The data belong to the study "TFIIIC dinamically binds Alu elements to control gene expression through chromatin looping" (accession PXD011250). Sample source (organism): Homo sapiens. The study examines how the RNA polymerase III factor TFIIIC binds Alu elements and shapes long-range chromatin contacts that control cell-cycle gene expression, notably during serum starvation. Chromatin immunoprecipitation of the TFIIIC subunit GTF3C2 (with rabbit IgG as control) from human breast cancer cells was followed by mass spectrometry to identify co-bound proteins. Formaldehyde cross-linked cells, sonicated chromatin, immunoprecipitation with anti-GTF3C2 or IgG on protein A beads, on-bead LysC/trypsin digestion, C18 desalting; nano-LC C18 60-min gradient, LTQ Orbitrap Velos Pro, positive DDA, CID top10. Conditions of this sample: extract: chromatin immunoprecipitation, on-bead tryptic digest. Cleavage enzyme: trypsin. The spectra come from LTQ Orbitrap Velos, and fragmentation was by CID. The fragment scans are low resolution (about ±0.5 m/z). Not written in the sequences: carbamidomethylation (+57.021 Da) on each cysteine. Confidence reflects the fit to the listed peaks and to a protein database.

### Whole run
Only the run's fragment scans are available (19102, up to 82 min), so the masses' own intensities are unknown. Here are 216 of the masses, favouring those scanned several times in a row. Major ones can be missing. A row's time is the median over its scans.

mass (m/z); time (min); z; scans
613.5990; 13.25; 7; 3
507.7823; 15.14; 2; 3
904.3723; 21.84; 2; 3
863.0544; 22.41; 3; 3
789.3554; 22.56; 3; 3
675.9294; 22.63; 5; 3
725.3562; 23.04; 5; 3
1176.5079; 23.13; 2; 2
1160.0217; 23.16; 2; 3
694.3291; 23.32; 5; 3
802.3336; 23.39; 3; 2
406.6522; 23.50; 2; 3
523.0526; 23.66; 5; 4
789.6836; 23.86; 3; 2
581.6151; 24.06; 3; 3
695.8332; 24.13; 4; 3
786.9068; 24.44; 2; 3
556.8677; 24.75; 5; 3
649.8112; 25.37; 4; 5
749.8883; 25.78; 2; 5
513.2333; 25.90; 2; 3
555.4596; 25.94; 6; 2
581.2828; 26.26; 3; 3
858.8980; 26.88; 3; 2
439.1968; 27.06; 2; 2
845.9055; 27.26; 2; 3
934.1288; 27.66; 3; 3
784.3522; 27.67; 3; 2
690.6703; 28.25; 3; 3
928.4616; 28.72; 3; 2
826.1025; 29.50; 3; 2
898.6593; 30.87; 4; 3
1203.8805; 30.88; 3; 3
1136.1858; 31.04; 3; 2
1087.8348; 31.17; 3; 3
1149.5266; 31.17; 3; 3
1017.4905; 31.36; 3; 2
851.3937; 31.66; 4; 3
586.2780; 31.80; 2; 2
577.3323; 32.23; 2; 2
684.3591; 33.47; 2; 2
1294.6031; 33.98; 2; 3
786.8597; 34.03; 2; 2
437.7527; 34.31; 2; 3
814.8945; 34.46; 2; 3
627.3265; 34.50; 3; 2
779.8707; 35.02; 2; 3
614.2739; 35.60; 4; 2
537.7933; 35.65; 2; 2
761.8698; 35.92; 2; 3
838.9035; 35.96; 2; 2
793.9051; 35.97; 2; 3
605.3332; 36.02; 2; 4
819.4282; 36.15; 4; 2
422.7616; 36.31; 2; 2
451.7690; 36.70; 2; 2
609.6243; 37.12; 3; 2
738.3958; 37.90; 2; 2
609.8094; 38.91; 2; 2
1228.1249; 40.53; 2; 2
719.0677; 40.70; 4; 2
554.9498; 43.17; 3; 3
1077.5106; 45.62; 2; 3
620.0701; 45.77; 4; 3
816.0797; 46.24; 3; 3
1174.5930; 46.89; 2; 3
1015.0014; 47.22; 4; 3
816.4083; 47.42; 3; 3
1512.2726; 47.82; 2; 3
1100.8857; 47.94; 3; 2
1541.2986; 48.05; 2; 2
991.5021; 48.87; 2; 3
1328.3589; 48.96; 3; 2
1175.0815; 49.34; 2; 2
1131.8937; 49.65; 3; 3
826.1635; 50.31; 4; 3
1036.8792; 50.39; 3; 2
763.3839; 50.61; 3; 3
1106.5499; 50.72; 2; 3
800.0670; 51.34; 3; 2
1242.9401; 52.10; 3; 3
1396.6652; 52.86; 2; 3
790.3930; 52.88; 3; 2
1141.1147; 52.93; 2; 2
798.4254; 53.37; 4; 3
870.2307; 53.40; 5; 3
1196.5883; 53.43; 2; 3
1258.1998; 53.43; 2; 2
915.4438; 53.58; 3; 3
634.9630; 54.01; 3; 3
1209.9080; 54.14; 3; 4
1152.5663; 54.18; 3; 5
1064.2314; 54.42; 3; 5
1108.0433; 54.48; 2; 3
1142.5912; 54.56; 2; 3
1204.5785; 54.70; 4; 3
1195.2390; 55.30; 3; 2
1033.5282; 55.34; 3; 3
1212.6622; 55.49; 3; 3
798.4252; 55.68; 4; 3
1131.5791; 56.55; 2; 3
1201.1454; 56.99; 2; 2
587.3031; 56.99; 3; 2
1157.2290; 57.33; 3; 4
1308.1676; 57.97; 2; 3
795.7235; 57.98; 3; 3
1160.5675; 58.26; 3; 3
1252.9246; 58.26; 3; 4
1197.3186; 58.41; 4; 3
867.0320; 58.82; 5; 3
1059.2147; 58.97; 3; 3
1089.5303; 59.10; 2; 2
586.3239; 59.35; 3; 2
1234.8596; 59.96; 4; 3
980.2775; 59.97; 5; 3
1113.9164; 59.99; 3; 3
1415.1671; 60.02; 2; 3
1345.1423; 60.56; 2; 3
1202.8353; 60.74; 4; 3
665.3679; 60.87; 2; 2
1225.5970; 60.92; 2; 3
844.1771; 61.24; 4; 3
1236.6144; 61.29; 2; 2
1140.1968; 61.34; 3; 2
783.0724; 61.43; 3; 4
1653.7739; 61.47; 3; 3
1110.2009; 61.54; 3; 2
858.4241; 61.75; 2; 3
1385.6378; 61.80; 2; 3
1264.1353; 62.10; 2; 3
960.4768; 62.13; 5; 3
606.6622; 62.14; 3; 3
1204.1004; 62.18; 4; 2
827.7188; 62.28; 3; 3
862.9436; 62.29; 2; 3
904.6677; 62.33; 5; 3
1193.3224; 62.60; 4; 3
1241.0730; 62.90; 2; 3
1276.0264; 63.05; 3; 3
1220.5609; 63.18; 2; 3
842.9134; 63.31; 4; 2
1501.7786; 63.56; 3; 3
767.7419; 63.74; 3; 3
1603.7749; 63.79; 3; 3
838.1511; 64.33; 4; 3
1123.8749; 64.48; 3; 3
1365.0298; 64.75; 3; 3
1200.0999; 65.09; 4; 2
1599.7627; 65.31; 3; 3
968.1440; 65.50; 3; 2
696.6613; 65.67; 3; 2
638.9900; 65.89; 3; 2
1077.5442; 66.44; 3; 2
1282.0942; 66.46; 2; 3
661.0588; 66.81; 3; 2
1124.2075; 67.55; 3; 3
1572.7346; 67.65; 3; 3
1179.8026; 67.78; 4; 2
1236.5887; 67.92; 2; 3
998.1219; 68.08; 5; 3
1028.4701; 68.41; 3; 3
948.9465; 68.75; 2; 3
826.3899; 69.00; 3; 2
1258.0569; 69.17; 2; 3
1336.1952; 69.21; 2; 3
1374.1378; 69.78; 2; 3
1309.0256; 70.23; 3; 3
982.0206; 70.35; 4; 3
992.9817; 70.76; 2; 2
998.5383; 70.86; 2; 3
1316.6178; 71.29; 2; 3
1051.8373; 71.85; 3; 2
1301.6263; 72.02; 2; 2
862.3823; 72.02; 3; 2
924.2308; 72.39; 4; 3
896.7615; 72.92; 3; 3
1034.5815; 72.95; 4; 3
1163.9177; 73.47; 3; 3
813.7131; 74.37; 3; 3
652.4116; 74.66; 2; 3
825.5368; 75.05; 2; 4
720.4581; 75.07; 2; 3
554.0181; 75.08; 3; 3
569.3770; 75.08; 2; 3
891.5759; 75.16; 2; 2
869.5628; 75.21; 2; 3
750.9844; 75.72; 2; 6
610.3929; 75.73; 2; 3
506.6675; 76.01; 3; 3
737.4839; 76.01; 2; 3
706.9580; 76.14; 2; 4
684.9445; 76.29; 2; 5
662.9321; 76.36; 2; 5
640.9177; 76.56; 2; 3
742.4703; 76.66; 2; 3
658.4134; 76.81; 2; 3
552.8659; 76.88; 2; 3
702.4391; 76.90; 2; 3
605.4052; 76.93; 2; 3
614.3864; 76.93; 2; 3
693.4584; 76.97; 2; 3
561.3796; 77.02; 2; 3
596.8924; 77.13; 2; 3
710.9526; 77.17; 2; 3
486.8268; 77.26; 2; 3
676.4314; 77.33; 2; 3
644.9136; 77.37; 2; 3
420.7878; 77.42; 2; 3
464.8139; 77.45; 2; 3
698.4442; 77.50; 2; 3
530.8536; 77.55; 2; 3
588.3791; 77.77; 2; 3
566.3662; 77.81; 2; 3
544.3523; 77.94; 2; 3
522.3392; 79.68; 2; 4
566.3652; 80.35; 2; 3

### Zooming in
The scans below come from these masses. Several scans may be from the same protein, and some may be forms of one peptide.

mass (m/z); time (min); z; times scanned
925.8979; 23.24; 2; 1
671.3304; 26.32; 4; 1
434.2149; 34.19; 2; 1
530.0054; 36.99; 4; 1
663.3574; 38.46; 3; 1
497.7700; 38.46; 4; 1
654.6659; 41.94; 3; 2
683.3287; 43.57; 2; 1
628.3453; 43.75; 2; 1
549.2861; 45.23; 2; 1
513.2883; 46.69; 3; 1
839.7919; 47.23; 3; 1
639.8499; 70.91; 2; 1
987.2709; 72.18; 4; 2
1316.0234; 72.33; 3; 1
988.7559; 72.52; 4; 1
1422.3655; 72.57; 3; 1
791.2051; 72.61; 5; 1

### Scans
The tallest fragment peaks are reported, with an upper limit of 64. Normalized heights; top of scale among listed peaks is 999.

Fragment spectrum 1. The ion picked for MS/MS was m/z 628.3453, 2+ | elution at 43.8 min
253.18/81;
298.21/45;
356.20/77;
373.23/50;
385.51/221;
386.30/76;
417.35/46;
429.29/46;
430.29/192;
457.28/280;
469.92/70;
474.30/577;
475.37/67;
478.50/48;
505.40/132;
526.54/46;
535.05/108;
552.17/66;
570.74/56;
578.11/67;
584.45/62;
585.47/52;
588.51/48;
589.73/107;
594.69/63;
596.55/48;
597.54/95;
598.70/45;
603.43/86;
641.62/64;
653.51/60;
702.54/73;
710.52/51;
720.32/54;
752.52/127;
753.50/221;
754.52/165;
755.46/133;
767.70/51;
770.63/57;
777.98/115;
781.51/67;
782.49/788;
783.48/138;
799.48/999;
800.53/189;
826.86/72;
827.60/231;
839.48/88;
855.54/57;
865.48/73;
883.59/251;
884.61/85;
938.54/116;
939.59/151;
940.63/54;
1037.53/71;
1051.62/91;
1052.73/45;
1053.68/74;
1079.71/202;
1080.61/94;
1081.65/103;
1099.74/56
Sequence: NGPGMLVLTPTR
Posterior probability: 90%
Runners-up: none
Fragment annotation:
ion	m/z
a4	298.21
y3-NH3	356.20
y3	373.23
a5	429.29
b5	457.28
y4	474.30
y4 isotope	475.37
y7-H2O	781.51
b8	782.49
b8 isotope	783.48
y7	799.48
y7 isotope	800.53
a9	855.54
b9-H2O	865.48
b9	883.59
b9 isotope	884.61
a11	1053.68
b11	1081.65

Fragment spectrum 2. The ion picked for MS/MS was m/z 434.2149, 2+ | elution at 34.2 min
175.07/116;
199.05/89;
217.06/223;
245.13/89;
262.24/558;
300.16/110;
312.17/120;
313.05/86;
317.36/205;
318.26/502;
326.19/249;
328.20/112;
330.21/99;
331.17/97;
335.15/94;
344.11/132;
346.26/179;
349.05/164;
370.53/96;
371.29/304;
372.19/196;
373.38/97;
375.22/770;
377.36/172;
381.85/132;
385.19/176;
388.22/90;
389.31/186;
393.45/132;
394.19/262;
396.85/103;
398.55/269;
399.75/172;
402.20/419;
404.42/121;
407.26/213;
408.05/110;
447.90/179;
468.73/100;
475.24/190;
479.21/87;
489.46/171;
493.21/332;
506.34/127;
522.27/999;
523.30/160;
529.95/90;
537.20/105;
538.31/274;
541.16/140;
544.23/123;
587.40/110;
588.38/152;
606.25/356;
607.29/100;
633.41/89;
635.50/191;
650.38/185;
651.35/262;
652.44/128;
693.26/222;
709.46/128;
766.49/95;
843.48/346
Sequence: SEEFLSR
Posterior probability: 98%
Runners-up: none
Fragment annotation:
ion	m/z
y1	175.07
b2-H2O	199.05
b2	217.06
y2-NH3	245.13
y2	262.24
a3	318.26
y5++	326.19
b3-H2O	328.20
b3	346.26
y3	375.22
b4	493.21
y4	522.27
y4 isotope	523.30
b5	606.25
b5 isotope	607.29
y5	651.35
y5 isotope	652.44
b6	693.26

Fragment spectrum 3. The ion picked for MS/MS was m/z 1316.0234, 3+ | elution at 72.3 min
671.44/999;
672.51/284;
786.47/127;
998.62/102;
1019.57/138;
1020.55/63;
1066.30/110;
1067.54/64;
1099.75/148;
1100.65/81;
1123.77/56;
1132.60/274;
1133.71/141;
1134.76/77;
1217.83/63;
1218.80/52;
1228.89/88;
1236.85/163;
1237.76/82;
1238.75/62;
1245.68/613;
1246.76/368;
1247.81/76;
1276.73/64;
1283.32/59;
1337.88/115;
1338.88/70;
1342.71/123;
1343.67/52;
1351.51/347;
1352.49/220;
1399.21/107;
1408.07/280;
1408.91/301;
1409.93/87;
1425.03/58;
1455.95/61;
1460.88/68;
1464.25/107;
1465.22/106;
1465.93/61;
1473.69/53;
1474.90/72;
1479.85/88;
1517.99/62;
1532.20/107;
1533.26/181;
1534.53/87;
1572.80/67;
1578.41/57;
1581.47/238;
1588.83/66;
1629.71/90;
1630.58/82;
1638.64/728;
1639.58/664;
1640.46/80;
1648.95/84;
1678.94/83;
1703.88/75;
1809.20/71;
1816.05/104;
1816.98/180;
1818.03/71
Sequence: SFFQAATEHLLPMGTALPLLEAQAATHTLVDPITGQR
Posterior probability: 90%
Runners-up: none
Fragment annotation:
ion	m/z
y6	671.44
y6 isotope	672.51
y7	786.47
y9	998.62
b9	1019.57
b9 isotope	1020.55
y20++	1066.30
y10	1099.75
y10 isotope	1100.65
b10	1132.60
b10 isotope	1133.71
y11	1236.85
y11 isotope	1237.76
b11	1245.68
b11 isotope	1246.76
y12	1337.88
y12 isotope	1338.88
b12	1342.71
b12 isotope	1343.67
y26++	1351.51
y27++	1408.07
y13	1408.91
y13 isotope	1409.93
y28++	1464.25
b28-H2O++	1465.93
b13	1473.69
b28++	1474.90
y14	1479.85
y29++	1533.26
b31++	1638.64
y16	1678.94
b17	1816.05

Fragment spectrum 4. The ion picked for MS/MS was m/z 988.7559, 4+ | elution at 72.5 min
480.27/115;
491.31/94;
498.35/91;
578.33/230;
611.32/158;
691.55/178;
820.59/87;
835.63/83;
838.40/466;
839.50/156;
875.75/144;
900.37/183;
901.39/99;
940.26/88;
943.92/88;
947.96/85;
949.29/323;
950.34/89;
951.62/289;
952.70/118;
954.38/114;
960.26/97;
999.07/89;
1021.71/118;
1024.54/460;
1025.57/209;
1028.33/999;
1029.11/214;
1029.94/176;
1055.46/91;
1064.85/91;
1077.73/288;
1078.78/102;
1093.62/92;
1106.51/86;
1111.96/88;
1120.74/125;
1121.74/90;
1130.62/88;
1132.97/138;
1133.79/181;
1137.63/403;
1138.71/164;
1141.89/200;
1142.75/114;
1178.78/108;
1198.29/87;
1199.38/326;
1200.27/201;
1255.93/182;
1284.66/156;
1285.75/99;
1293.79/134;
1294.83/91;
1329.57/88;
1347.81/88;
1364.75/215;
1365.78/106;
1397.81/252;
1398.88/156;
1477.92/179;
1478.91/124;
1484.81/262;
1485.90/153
Sequence: LVEWHQLDVSSFLDQVTGFLGEHGQLDGLSSSPPKK isolated at M+1
Posterior probability: 80%
Runners-up: none
Fragment annotation:
ion	m/z
b14++	835.63
y9	900.37
y9 isotope	901.39
y18++	949.29
b8	1021.71
y20++ or b18++	1028.33
y21++	1077.73
b9	1120.74
b9 isotope	1121.74
y22++	1141.89
y23++	1199.38
y24++	1255.93
y25++	1329.57

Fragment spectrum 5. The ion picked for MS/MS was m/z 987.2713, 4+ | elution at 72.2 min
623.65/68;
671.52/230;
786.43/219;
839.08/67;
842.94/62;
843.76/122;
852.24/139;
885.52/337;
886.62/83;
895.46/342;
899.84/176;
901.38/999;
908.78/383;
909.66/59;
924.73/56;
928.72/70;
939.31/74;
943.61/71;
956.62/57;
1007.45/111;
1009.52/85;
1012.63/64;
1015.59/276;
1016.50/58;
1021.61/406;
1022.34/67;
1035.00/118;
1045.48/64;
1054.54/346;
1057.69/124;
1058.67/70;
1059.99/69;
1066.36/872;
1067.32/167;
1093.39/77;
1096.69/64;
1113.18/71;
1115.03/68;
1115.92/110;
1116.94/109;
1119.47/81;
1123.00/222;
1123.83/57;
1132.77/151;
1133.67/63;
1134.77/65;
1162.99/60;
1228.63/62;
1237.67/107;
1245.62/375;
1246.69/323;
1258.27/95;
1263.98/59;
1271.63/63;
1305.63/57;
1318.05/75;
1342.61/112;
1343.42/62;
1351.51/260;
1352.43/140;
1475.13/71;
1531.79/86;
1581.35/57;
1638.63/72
The same neutral mass as scan 3, at another charge and at about the same time. The peaks in common include scan 3's b10, b11, b12, b31++, y6, y7, y20++ and y26++.
Sequence: SFFQAATEHLLPMGTALPLLEAQAATHTLVDPITGQR
Posterior probability: 90%
Runners-up: none
Fragment annotation:
ion	m/z
y6	671.52
y7	786.43
b16++	852.24
y8	885.52
y8 isotope	886.62
y26+++	901.38
b17++	908.78
b29+++	1021.61
b30+++	1054.54
y20++	1066.36
y21++ or y32+++	1123.00
b10	1132.77
b10 isotope	1133.67
b21++	1134.77
y24++	1237.67
b11	1245.62
b11 isotope	1246.69
b36+++	1258.27
b12	1342.61
b12 isotope	1343.42
y26++	1351.51
b29++	1531.79
b31++	1638.63

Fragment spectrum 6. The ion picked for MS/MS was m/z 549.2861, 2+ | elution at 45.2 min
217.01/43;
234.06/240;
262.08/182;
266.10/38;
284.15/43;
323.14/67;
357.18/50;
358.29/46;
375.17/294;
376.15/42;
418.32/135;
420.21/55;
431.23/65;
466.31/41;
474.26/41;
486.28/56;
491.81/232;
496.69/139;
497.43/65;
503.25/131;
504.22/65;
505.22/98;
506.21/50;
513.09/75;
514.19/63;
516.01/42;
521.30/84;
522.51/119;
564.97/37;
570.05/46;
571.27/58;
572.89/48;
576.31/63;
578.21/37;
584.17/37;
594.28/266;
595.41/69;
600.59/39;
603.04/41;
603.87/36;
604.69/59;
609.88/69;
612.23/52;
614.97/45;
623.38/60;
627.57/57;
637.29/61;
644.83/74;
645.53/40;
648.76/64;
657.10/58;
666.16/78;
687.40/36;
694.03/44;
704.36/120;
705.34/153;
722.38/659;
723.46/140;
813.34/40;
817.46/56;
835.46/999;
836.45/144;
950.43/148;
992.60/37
Sequence: NFIQYFHK isolated at M+1
Posterior probability: 90%
Runners-up: none
Fragment annotation:
ion	m/z
a2	234.06
b2	262.08
y2-H2O	266.10
y2	284.15
b3-H2O	357.18
b3	375.17
b3 isotope	376.15
y6++	418.32
y3	431.23
b4-NH3	486.28
y7++	491.81
b4	503.25
y4-H2O	576.31
y4	594.28
y4 isotope	595.41
y5-H2O	704.36
y5-NH3	705.34
y5	722.38
y5 isotope	723.46
b6	813.34
y6-H2O	817.46
y6	835.46
y6 isotope	836.45
b7	950.43

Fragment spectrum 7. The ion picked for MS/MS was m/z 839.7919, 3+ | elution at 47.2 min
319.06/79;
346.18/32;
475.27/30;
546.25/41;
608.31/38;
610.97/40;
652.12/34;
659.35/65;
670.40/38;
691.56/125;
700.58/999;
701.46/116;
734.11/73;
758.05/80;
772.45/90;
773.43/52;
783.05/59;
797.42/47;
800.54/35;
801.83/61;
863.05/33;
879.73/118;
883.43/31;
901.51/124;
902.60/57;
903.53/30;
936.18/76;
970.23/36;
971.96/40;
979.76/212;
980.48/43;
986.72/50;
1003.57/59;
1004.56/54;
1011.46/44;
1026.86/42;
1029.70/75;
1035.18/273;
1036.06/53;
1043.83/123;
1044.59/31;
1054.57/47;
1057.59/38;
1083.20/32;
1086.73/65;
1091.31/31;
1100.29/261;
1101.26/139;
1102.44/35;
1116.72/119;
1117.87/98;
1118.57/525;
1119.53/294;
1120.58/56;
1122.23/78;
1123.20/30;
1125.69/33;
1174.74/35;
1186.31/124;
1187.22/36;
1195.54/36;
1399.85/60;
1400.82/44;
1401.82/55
Sequence: not identified

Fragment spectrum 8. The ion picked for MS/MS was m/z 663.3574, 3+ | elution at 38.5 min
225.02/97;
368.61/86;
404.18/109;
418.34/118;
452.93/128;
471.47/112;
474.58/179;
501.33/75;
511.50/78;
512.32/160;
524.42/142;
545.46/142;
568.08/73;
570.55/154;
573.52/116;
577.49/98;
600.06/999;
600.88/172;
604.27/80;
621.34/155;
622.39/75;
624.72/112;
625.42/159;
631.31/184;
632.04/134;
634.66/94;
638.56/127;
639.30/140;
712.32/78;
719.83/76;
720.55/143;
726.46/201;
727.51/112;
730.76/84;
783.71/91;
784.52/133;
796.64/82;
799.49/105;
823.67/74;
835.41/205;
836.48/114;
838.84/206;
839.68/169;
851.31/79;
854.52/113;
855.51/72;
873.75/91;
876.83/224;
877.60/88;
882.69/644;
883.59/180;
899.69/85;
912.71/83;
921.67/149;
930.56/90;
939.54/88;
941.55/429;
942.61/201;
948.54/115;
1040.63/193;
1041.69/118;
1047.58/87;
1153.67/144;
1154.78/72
Sequence: SHSAQQPVLVSQTLDIHK
Posterior probability: 99%
Runners-up: none
Fragment annotation:
ion	m/z
b8++ or y11+++	418.34
y8++	471.47
y4	512.32
b10++	524.42
b11++	568.08
y10++	577.49
b6-H2O	621.34
y5	625.42
b12++	632.04
b6	639.30
y6	726.46
y6 isotope	727.51
b15++	796.64
b8	835.41
y7	854.52
y7 isotope	855.51
y16++	882.69
b17-H2O++	912.71
b17++	921.67
b9-H2O	930.56
y8	941.55
y8 isotope	942.61
b9	948.54
y9	1040.63
y9 isotope	1041.69
b10	1047.58
y10	1153.67
y10 isotope	1154.78

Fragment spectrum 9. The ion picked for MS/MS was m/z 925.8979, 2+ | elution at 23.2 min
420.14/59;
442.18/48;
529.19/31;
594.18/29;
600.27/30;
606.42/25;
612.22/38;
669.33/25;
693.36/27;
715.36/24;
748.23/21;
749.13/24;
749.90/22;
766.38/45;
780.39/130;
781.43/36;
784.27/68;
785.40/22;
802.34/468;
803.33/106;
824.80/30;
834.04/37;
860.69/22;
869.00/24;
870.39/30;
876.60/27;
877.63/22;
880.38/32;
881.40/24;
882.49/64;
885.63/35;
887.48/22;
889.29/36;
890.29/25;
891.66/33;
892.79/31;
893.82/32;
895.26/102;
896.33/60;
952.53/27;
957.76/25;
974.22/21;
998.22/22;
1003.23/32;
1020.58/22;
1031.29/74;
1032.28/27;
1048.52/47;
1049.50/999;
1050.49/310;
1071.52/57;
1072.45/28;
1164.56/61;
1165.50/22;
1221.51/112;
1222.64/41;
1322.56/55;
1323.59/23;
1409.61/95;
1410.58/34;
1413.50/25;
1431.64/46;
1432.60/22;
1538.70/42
Sequence: SPQESTGDPGN(+0.98)SSSVSEGK
Posterior probability: 98%
Runners-up: none
Fragment annotation:
ion	m/z
y4	420.14
b4	442.18
b5	529.19
y6	606.42
b6-H2O	612.22
b7-H2O	669.33
y7	693.36
y8	780.39
y8 isotope	781.43
b8-H2O	784.27
b8	802.34
b8 isotope	803.33
y9	895.26
y9 isotope	896.33
y10	952.53
y11	1049.50
y11 isotope	1050.49
b11	1071.52
b11 isotope	1072.45
y12	1164.56
y12 isotope	1165.50
y13	1221.51
y13 isotope	1222.64
y14	1322.56
y14 isotope	1323.59
y15	1409.61
y15 isotope	1410.58
b15-H2O	1413.50
b15	1431.64
b15 isotope	1432.60
y16	1538.70

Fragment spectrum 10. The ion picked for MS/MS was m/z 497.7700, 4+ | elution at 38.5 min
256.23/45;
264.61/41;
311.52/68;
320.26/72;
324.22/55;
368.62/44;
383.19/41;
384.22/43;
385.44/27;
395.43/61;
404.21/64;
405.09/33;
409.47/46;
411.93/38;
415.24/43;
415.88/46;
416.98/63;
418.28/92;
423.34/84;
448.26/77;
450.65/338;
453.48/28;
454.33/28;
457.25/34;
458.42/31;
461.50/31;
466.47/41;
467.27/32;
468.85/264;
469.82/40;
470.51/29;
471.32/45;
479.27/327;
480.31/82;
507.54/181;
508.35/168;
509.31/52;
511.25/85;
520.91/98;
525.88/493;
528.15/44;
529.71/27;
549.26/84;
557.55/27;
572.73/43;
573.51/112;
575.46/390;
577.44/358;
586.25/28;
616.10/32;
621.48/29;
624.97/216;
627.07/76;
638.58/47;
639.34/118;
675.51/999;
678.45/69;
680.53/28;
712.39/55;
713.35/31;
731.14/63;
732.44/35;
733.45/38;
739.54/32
Sequence: SHSAQQPVLVSQTLDIHK
Posterior probability: 90%
Runners-up: none
Fragment annotation:
ion	m/z
b4	383.19
b8++ or y11+++	418.28
y12+++	450.65
b5	511.25
y9++	520.91
y10++	577.44
b6	639.34
y12++	675.51

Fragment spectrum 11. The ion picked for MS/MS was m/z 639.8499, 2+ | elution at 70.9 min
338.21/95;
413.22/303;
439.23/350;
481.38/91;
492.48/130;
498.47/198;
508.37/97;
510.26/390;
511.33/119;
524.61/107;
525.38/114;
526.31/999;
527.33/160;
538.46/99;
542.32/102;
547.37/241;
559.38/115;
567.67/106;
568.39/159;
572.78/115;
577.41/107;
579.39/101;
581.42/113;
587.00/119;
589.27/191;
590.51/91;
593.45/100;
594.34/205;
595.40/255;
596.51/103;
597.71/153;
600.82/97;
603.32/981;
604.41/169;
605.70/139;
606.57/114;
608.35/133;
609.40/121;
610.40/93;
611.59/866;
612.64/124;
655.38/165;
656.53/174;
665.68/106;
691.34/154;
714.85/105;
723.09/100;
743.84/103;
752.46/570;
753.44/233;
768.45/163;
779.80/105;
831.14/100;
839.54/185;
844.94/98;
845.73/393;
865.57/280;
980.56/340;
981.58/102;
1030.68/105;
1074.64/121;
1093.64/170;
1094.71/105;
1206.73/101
Sequence: LALDIEIATYR isolated at M+1
Posterior probability: 90%
Runners-up: none
Fragment annotation:
ion	m/z
y2	338.21
b4	413.22
y3	439.23
b5-H2O	508.37
y4	510.26
y4 isotope	511.33
b5	526.31
b5 isotope	527.33
y9++	547.37
b6	655.38
y6	752.46
y6 isotope	753.44
b7	768.45
b8	839.54
y7	865.57
y8	980.56
y8 isotope	981.58
y9	1093.64
y9 isotope	1094.71

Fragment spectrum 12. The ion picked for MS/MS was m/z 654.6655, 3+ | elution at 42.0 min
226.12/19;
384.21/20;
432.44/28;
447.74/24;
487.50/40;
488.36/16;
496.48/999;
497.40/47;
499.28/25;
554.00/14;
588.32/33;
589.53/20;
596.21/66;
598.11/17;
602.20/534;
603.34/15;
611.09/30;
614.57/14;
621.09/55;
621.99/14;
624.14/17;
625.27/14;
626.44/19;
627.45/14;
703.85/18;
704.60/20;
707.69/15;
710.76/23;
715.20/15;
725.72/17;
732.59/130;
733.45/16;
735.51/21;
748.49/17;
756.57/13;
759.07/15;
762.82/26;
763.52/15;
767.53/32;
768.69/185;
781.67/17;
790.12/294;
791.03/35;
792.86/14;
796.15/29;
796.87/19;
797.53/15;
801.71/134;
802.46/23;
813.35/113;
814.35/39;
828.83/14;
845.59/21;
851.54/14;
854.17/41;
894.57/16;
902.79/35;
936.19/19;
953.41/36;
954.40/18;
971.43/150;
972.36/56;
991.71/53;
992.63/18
Sequence: TGPQN(+0.98)GWNDPPALNRVPK
Posterior probability: 95%
Runners-up: none
Fragment annotation:
ion	m/z
b4	384.21
y8++	447.74
y9++	496.48
y16+++	602.20
y11++	611.09
y13++ or b14++	732.59
y14++	790.12
b15-H2O++	801.71
y15++	854.17
y16++	902.79
b9-H2O	953.41
b9-H2O isotope	954.40
b9	971.43
b9 isotope	972.36
y9	991.71
y9 isotope	992.63

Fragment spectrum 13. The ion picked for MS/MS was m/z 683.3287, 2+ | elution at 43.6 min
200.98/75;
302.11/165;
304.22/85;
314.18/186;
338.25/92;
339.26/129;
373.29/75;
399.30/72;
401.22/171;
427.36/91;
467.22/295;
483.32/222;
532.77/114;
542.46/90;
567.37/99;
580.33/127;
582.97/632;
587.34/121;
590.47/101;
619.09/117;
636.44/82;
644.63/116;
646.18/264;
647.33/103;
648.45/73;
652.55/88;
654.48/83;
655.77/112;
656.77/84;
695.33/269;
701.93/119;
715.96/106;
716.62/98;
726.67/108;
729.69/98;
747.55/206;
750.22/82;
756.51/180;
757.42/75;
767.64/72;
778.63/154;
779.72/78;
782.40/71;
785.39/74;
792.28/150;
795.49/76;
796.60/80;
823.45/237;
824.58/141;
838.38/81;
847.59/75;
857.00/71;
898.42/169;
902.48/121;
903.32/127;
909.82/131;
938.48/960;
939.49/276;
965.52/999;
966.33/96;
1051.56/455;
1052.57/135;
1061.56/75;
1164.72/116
Sequence: AEIIDQDLYER isolated at M+1
Posterior probability: 90%
Runners-up: none
Fragment annotation:
ion	m/z
b2	200.98
y2	304.22
b3	314.18
a4	399.30
b4	427.36
y3	467.22
y4	580.33
y9++	582.97
y5	695.33
b7	785.39
y6	823.45
y6 isotope	824.58
b8	898.42
y7	938.48
y7 isotope	939.49
y8	1051.56
y8 isotope	1052.57
b9	1061.56
y9	1164.72

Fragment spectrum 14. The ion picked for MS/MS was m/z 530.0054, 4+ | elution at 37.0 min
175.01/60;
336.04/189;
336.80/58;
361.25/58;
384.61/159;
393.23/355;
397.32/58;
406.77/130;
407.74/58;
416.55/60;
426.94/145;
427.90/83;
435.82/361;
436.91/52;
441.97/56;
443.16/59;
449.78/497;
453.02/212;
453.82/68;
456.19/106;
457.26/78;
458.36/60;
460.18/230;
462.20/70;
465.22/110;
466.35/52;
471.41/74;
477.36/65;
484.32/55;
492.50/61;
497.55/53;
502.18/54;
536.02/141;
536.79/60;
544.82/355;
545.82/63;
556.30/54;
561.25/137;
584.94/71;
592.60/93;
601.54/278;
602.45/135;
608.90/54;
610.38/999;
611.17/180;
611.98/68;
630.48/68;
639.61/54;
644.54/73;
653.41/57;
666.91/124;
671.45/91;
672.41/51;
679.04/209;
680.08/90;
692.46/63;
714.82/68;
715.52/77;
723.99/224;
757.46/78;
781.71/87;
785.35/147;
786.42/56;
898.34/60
Sequence: YRHVDNIMFENHTVADR
Posterior probability: 99%
Runners-up: none
Fragment annotation:
ion	m/z
y1	175.01
b5++	336.04
y3	361.25
b6++ or b9+++	393.23
y7++	406.77
b10+++	435.82
y4-NH3	443.16
b7++	449.78
y4	460.18
y8++	471.41
y9++	544.82
b4	556.30
y5	561.25
y10++	610.38
y11++	666.91
b5	671.45
b5 isotope	672.41
y12++	723.99
y13++	781.71
b6	785.35
b6 isotope	786.42
b7	898.34

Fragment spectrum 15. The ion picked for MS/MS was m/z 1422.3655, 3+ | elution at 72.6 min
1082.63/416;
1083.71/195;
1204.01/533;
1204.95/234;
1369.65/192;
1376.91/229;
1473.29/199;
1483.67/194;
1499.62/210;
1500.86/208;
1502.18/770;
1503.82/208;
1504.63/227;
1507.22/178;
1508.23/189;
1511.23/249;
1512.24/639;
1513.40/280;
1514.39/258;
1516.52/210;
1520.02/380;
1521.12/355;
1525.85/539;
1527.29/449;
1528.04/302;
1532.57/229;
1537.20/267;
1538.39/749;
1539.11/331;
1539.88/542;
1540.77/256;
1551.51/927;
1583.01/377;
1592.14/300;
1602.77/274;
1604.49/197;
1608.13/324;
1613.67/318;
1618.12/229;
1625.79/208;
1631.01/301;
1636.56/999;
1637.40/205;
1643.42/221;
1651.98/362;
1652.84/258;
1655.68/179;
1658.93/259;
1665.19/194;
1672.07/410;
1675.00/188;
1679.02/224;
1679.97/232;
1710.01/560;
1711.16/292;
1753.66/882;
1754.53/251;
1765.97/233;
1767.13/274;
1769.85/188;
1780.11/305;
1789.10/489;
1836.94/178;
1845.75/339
Sequence: ESASSILASFGLSN(+0.98)EDLEELSRYPDEQLTPENMPLILR
Posterior probability: 35%
Runners-up: ESASSILASFGLSNEDLEELSRYPDEQ(+0.98)LTPENMPLILR (20%); ESASSILASFGLSNEDLEELSRYPDEQLTPEN(+0.98)MPLILR (10%)
Fragment annotation (first sequence):
ion	m/z
y9	1082.63
y9 isotope	1083.71
y25++	1508.23
b29++	1592.14
y27++	1608.13
y15	1765.97
y15 isotope	1767.13
y32++	1845.75

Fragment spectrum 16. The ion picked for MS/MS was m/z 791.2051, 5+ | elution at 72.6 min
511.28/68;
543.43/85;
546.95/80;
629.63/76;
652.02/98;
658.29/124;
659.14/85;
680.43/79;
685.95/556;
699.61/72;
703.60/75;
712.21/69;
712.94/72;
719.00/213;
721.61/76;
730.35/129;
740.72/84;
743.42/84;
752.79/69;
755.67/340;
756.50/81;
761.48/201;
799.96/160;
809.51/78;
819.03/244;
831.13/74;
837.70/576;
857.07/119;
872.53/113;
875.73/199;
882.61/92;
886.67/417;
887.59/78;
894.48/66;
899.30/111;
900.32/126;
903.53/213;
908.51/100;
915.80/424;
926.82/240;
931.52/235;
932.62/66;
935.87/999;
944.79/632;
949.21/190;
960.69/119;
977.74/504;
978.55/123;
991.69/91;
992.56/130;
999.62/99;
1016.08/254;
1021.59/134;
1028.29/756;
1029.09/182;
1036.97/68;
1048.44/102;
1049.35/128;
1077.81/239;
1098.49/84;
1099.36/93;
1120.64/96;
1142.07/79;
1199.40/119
Sequence: LVEWHQLDVSSFLDQVTGFLGEHGQLDGLSSSPPKK isolated at M+1
Posterior probability: 85%
Runners-up: none
Fragment annotation:
ion	m/z
y20+++	685.95
y21+++	719.00
b12++	721.61
y7	730.35
y23+++	799.96
y16++	819.03
y24+++	837.70
y17++	875.73
y25+++	886.67
b24+++ or b15++	899.30
y9	900.32
y26+++	915.80
y27+++	944.79
y18++ or b16++	949.21
y19++ or y28+++	977.74
b17++	999.62
y29+++	1016.08
b8	1021.59
y20++ or b18++	1028.29
y21++	1077.81
b9	1120.64
y23++	1199.40

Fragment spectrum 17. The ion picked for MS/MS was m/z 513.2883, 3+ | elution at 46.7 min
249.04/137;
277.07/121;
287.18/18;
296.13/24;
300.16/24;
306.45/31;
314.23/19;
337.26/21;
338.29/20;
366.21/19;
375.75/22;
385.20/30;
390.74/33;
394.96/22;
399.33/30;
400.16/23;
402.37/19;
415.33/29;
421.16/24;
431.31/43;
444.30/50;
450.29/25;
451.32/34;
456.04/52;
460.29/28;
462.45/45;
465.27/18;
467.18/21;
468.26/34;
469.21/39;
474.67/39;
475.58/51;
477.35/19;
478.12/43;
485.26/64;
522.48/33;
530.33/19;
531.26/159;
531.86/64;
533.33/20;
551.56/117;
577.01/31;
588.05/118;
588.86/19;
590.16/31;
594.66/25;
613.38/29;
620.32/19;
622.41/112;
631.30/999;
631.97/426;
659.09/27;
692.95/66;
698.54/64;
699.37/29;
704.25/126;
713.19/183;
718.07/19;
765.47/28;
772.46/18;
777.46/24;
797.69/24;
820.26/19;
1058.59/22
Sequence: unknown

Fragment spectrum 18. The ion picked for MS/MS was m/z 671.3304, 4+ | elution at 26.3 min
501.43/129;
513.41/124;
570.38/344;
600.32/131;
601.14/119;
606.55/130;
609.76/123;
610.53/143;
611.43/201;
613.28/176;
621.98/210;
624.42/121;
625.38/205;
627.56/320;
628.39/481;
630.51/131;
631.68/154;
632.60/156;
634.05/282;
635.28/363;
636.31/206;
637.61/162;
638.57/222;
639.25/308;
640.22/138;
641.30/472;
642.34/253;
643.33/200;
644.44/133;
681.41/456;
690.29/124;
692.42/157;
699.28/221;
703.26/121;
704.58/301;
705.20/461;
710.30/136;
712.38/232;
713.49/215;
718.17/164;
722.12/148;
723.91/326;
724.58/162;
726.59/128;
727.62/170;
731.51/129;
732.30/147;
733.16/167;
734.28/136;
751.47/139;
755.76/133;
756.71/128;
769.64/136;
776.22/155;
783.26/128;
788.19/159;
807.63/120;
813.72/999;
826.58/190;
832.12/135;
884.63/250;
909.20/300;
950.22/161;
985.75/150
Sequence: QRQEEPPPGPQRPDQSAAAAGPGDPK isolated at M+1
Posterior probability: 20%
Runners-up: QRQEEPPPGPQR(+0.98)PDQSAAAAGPGDPK (10%)
Fragment annotation (first sequence):
ion	m/z
y5	513.41
y6	570.38
y7	641.30
y7 isotope	642.34
b19+++	681.41
y8	712.38
b21+++	723.91
y9 or y16++	783.26
b24+++	813.72
y17++	832.12
y19++	909.20
b17++	950.22
b18++	985.75

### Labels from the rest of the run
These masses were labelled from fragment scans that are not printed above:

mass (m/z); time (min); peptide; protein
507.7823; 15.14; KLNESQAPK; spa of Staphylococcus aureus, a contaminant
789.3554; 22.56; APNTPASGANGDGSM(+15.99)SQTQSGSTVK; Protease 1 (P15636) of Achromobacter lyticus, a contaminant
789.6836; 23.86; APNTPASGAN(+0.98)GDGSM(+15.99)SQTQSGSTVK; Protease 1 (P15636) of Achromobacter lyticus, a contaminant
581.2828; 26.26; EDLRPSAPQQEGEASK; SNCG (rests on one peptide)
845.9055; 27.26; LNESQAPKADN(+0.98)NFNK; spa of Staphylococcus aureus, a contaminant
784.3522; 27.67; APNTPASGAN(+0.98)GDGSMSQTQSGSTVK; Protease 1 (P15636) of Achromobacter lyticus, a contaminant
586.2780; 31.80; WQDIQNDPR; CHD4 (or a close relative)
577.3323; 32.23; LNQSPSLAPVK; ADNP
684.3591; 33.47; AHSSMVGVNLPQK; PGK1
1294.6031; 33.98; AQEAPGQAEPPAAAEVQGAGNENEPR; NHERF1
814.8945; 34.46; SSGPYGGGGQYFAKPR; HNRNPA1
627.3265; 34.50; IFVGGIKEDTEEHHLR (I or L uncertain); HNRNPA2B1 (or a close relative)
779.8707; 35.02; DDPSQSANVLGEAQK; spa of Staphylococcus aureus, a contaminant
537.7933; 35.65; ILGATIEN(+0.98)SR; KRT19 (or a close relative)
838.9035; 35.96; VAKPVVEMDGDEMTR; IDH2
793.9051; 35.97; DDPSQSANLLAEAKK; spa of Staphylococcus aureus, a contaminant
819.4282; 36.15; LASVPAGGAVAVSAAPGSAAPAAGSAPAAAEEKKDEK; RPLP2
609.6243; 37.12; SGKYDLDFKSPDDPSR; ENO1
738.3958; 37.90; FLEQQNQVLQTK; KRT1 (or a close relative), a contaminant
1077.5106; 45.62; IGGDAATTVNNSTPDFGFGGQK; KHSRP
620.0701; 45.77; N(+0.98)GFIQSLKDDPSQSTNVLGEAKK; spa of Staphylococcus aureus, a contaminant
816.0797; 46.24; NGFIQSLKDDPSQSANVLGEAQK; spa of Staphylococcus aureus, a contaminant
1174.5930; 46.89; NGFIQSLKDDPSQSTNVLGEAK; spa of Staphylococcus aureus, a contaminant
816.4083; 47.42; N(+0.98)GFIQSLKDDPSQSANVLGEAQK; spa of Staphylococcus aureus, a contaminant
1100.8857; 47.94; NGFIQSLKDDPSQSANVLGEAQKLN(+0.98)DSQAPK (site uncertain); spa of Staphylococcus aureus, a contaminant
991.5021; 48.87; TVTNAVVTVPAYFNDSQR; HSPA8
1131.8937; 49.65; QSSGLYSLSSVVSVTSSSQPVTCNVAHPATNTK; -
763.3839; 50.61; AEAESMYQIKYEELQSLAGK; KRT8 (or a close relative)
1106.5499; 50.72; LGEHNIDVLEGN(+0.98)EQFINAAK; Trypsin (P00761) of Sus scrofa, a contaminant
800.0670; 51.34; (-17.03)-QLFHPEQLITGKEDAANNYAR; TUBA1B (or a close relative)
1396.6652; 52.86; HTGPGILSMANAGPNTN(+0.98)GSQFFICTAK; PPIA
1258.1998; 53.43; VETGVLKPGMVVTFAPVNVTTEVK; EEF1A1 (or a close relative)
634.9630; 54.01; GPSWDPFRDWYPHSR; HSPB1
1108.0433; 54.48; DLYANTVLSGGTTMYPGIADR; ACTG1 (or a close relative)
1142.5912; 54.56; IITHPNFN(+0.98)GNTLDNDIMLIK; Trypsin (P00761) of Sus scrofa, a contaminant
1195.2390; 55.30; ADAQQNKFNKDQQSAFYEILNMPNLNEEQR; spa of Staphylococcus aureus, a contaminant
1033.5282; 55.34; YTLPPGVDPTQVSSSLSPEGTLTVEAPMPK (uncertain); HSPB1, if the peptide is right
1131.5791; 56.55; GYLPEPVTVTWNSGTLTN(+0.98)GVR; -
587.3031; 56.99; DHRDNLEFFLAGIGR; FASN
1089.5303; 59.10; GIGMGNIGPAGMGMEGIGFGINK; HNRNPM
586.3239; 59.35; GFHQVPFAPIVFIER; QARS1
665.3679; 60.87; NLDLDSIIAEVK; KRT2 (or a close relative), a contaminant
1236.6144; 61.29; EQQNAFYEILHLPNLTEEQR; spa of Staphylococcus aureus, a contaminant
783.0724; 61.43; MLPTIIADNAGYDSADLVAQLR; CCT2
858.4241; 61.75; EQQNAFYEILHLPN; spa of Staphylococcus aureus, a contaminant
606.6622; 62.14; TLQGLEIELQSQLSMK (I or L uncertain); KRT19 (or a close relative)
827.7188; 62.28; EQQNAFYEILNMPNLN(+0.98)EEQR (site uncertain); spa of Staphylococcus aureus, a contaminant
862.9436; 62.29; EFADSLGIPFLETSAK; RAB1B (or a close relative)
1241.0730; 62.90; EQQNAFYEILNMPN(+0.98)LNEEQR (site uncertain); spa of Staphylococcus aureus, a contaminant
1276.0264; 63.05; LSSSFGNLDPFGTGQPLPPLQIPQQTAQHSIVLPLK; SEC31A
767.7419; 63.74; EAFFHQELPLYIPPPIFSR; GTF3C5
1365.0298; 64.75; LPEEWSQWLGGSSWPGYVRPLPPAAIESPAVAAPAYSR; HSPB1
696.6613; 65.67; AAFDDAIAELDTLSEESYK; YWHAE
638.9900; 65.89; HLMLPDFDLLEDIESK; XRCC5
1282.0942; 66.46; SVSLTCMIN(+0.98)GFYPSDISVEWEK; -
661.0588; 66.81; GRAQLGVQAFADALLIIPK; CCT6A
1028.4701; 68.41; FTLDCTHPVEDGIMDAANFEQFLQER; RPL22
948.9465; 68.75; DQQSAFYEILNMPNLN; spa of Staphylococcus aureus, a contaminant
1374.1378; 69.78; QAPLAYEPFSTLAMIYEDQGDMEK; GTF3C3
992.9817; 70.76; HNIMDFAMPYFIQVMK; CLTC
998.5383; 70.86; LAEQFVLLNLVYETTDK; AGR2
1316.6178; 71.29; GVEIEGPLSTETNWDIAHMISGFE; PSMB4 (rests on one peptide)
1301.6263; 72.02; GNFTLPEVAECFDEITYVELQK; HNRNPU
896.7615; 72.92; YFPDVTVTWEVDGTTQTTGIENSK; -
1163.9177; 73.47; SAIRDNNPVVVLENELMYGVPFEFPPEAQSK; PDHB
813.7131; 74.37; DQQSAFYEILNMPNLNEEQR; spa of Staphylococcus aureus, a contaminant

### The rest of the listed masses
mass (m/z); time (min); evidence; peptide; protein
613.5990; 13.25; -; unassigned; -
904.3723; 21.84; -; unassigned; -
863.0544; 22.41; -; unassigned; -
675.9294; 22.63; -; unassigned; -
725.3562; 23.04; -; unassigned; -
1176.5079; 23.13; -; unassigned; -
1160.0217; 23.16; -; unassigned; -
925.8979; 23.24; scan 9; SPQESTGDPGN(+0.98)SSSVSEGK; TRPS1
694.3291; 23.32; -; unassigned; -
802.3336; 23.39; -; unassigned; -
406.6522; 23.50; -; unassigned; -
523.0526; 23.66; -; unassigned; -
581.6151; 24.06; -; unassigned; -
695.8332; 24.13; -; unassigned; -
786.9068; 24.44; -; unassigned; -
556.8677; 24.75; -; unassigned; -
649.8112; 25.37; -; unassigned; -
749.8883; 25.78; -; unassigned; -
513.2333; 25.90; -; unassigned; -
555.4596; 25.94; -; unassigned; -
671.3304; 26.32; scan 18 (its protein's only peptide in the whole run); QRQEEPPPGPQRPDQSAAAAGPGDPK isolated at M+1 (only a guess); TRIR, if the peptide is right (rests on one peptide)
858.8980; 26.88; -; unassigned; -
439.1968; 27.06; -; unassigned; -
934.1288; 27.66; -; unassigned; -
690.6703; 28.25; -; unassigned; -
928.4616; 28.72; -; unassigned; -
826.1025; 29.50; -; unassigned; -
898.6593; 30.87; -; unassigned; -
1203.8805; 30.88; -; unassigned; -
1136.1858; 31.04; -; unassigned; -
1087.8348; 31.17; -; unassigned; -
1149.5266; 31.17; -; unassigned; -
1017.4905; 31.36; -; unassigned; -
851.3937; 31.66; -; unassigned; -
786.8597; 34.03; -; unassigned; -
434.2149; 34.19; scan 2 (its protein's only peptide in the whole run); SEEFLSR; CFAP54 (rests on one peptide)
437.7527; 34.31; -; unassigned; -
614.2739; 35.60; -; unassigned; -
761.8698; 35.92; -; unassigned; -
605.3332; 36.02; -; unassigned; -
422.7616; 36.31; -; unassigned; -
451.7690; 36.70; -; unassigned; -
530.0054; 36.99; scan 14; YRHVDNIMFENHTVADR; NPLOC4
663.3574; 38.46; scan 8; SHSAQQPVLVSQTLDIHK; TRPS1
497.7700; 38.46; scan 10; SHSAQQPVLVSQTLDIHK; TRPS1
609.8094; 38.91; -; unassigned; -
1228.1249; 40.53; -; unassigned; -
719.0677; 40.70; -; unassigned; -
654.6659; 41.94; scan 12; TGPQN(+0.98)GWNDPPALNRVPK; SEC31A
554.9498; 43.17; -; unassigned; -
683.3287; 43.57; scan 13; AEIIDQDLYER isolated at M+1; EPPK1
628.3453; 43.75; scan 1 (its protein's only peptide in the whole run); NGPGMLVLTPTR; DDX53 (rests on one peptide)
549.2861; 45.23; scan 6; NFIQYFHK isolated at M+1; -
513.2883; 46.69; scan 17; unassigned; -
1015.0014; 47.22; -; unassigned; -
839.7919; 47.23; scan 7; unassigned; -
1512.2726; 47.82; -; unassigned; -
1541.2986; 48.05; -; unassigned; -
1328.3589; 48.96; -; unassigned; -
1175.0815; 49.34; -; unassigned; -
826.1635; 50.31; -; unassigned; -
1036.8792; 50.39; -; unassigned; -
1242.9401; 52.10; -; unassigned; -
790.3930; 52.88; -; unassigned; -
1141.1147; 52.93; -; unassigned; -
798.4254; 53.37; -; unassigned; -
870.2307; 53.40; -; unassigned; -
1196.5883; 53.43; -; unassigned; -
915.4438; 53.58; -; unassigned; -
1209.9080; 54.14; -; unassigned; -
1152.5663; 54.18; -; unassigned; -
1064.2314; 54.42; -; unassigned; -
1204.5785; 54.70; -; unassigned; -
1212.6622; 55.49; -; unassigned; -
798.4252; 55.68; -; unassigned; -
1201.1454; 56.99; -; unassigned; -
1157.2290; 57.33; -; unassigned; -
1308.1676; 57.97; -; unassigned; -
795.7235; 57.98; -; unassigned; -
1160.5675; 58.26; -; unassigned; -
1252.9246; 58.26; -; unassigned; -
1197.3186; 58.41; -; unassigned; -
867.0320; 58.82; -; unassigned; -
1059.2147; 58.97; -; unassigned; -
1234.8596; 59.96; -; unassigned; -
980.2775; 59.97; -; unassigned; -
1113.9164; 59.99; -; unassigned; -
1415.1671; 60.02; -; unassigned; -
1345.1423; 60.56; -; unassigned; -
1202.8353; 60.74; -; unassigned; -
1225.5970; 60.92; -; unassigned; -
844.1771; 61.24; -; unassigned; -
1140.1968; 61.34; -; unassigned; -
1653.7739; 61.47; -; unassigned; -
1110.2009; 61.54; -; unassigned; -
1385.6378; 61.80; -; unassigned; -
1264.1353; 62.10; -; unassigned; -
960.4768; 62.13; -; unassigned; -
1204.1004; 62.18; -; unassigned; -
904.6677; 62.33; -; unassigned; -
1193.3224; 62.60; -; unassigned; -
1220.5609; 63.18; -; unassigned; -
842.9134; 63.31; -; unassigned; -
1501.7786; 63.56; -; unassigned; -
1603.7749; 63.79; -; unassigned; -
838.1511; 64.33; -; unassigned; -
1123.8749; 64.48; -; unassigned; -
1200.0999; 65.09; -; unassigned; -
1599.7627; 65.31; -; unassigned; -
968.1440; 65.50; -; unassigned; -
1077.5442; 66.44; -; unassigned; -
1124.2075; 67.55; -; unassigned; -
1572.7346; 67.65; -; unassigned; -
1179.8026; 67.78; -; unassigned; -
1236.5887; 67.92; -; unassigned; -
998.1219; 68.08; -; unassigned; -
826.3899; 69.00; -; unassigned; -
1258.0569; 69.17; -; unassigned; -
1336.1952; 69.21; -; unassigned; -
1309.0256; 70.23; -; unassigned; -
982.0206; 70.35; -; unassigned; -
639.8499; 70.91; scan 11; LALDIEIATYR isolated at M+1; KRT8 (or a close relative)
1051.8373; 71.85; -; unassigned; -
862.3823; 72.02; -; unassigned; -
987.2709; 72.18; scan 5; SFFQAATEHLLPMGTALPLLEAQAATHTLVDPITGQR; EPPK1
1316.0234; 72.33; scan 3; SFFQAATEHLLPMGTALPLLEAQAATHTLVDPITGQR; EPPK1
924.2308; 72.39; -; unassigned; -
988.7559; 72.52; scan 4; LVEWHQLDVSSFLDQVTGFLGEHGQLDGLSSSPPKK isolated at M+1 (uncertain); UBXN7, if the peptide is right
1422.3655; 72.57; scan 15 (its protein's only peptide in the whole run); ESASSILASFGLSN(+0.98)EDLEELSRYPDEQLTPENMPLILR (only a guess); ZNF638, if the peptide is right (rests on one peptide)
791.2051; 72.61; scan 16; LVEWHQLDVSSFLDQVTGFLGEHGQLDGLSSSPPKK isolated at M+1; UBXN7
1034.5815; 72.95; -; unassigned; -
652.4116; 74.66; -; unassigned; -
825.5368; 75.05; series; likely an ethoxylated polymer, in a series 44.026 Da apart in neutral mass; -
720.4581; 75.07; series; likely an ethoxylated polymer, in a series 44.026 Da apart in neutral mass; -
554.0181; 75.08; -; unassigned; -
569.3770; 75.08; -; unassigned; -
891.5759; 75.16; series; likely an ethoxylated polymer, in a series 44.026 Da apart in neutral mass; -
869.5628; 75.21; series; likely an ethoxylated polymer, in a series 44.026 Da apart in neutral mass; -
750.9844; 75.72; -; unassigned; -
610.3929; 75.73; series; likely an ethoxylated polymer, in a series 44.026 Da apart in neutral mass; -
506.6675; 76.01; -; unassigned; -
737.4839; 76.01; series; likely an ethoxylated polymer, in a series 44.026 Da apart in neutral mass; -
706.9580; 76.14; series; likely an ethoxylated polymer, in a series 44.026 Da apart in neutral mass; -
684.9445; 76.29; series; likely an ethoxylated polymer, in a series 44.026 Da apart in neutral mass; -
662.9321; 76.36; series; likely an ethoxylated polymer, in a series 44.026 Da apart in neutral mass; -
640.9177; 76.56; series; likely an ethoxylated polymer, in a series 44.026 Da apart in neutral mass; -
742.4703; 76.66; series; likely an ethoxylated polymer, in a series 44.026 Da apart in neutral mass; -
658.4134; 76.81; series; likely an ethoxylated polymer, in a series 44.026 Da apart in neutral mass; -
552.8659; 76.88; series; likely an ethoxylated polymer, in a series 44.026 Da apart in neutral mass; -
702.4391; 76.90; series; likely an ethoxylated polymer, in a series 44.026 Da apart in neutral mass; -
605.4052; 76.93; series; likely an ethoxylated polymer, in a series 44.026 Da apart in neutral mass; -
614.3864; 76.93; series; likely an ethoxylated polymer, in a series 44.026 Da apart in neutral mass; -
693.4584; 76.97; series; likely an ethoxylated polymer, in a series 44.026 Da apart in neutral mass; -
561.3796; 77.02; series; likely an ethoxylated polymer, in a series 44.026 Da apart in neutral mass; -
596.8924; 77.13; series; likely an ethoxylated polymer, in a series 44.026 Da apart in neutral mass; -
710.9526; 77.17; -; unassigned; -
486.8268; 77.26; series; likely an ethoxylated polymer, in a series 44.026 Da apart in neutral mass; -
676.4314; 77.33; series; likely an ethoxylated polymer, in a series 44.026 Da apart in neutral mass; -
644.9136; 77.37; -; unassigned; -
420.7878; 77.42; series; likely an ethoxylated polymer, in a series 44.026 Da apart in neutral mass; -
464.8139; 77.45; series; likely an ethoxylated polymer, in a series 44.026 Da apart in neutral mass; -
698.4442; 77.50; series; likely an ethoxylated polymer, in a series 44.026 Da apart in neutral mass; -
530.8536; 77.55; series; likely an ethoxylated polymer, in a series 44.026 Da apart in neutral mass; -
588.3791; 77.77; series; likely an ethoxylated polymer, in a series 44.026 Da apart in neutral mass; -
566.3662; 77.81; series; likely an ethoxylated polymer, in a series 44.026 Da apart in neutral mass; -
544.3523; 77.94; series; likely an ethoxylated polymer, in a series 44.026 Da apart in neutral mass; -
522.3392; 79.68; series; likely an ethoxylated polymer, in a series 44.026 Da apart in neutral mass; -
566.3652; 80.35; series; likely an ethoxylated polymer, in a series 44.026 Da apart in neutral mass; -

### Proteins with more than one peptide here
- Scans 3, 5 and 13: 2 peptides of Epiplakin (EPPK1, P58107). These scans cover residues 300-336 and 575-585 of its 5088 residues.
- Scans 8, 9 and 10: 2 peptides of Zinc finger transcription factor Trps1 (TRPS1, Q9UHF7). These scans cover residues 1013-1030 and 1041-1059 of its 1281 residues.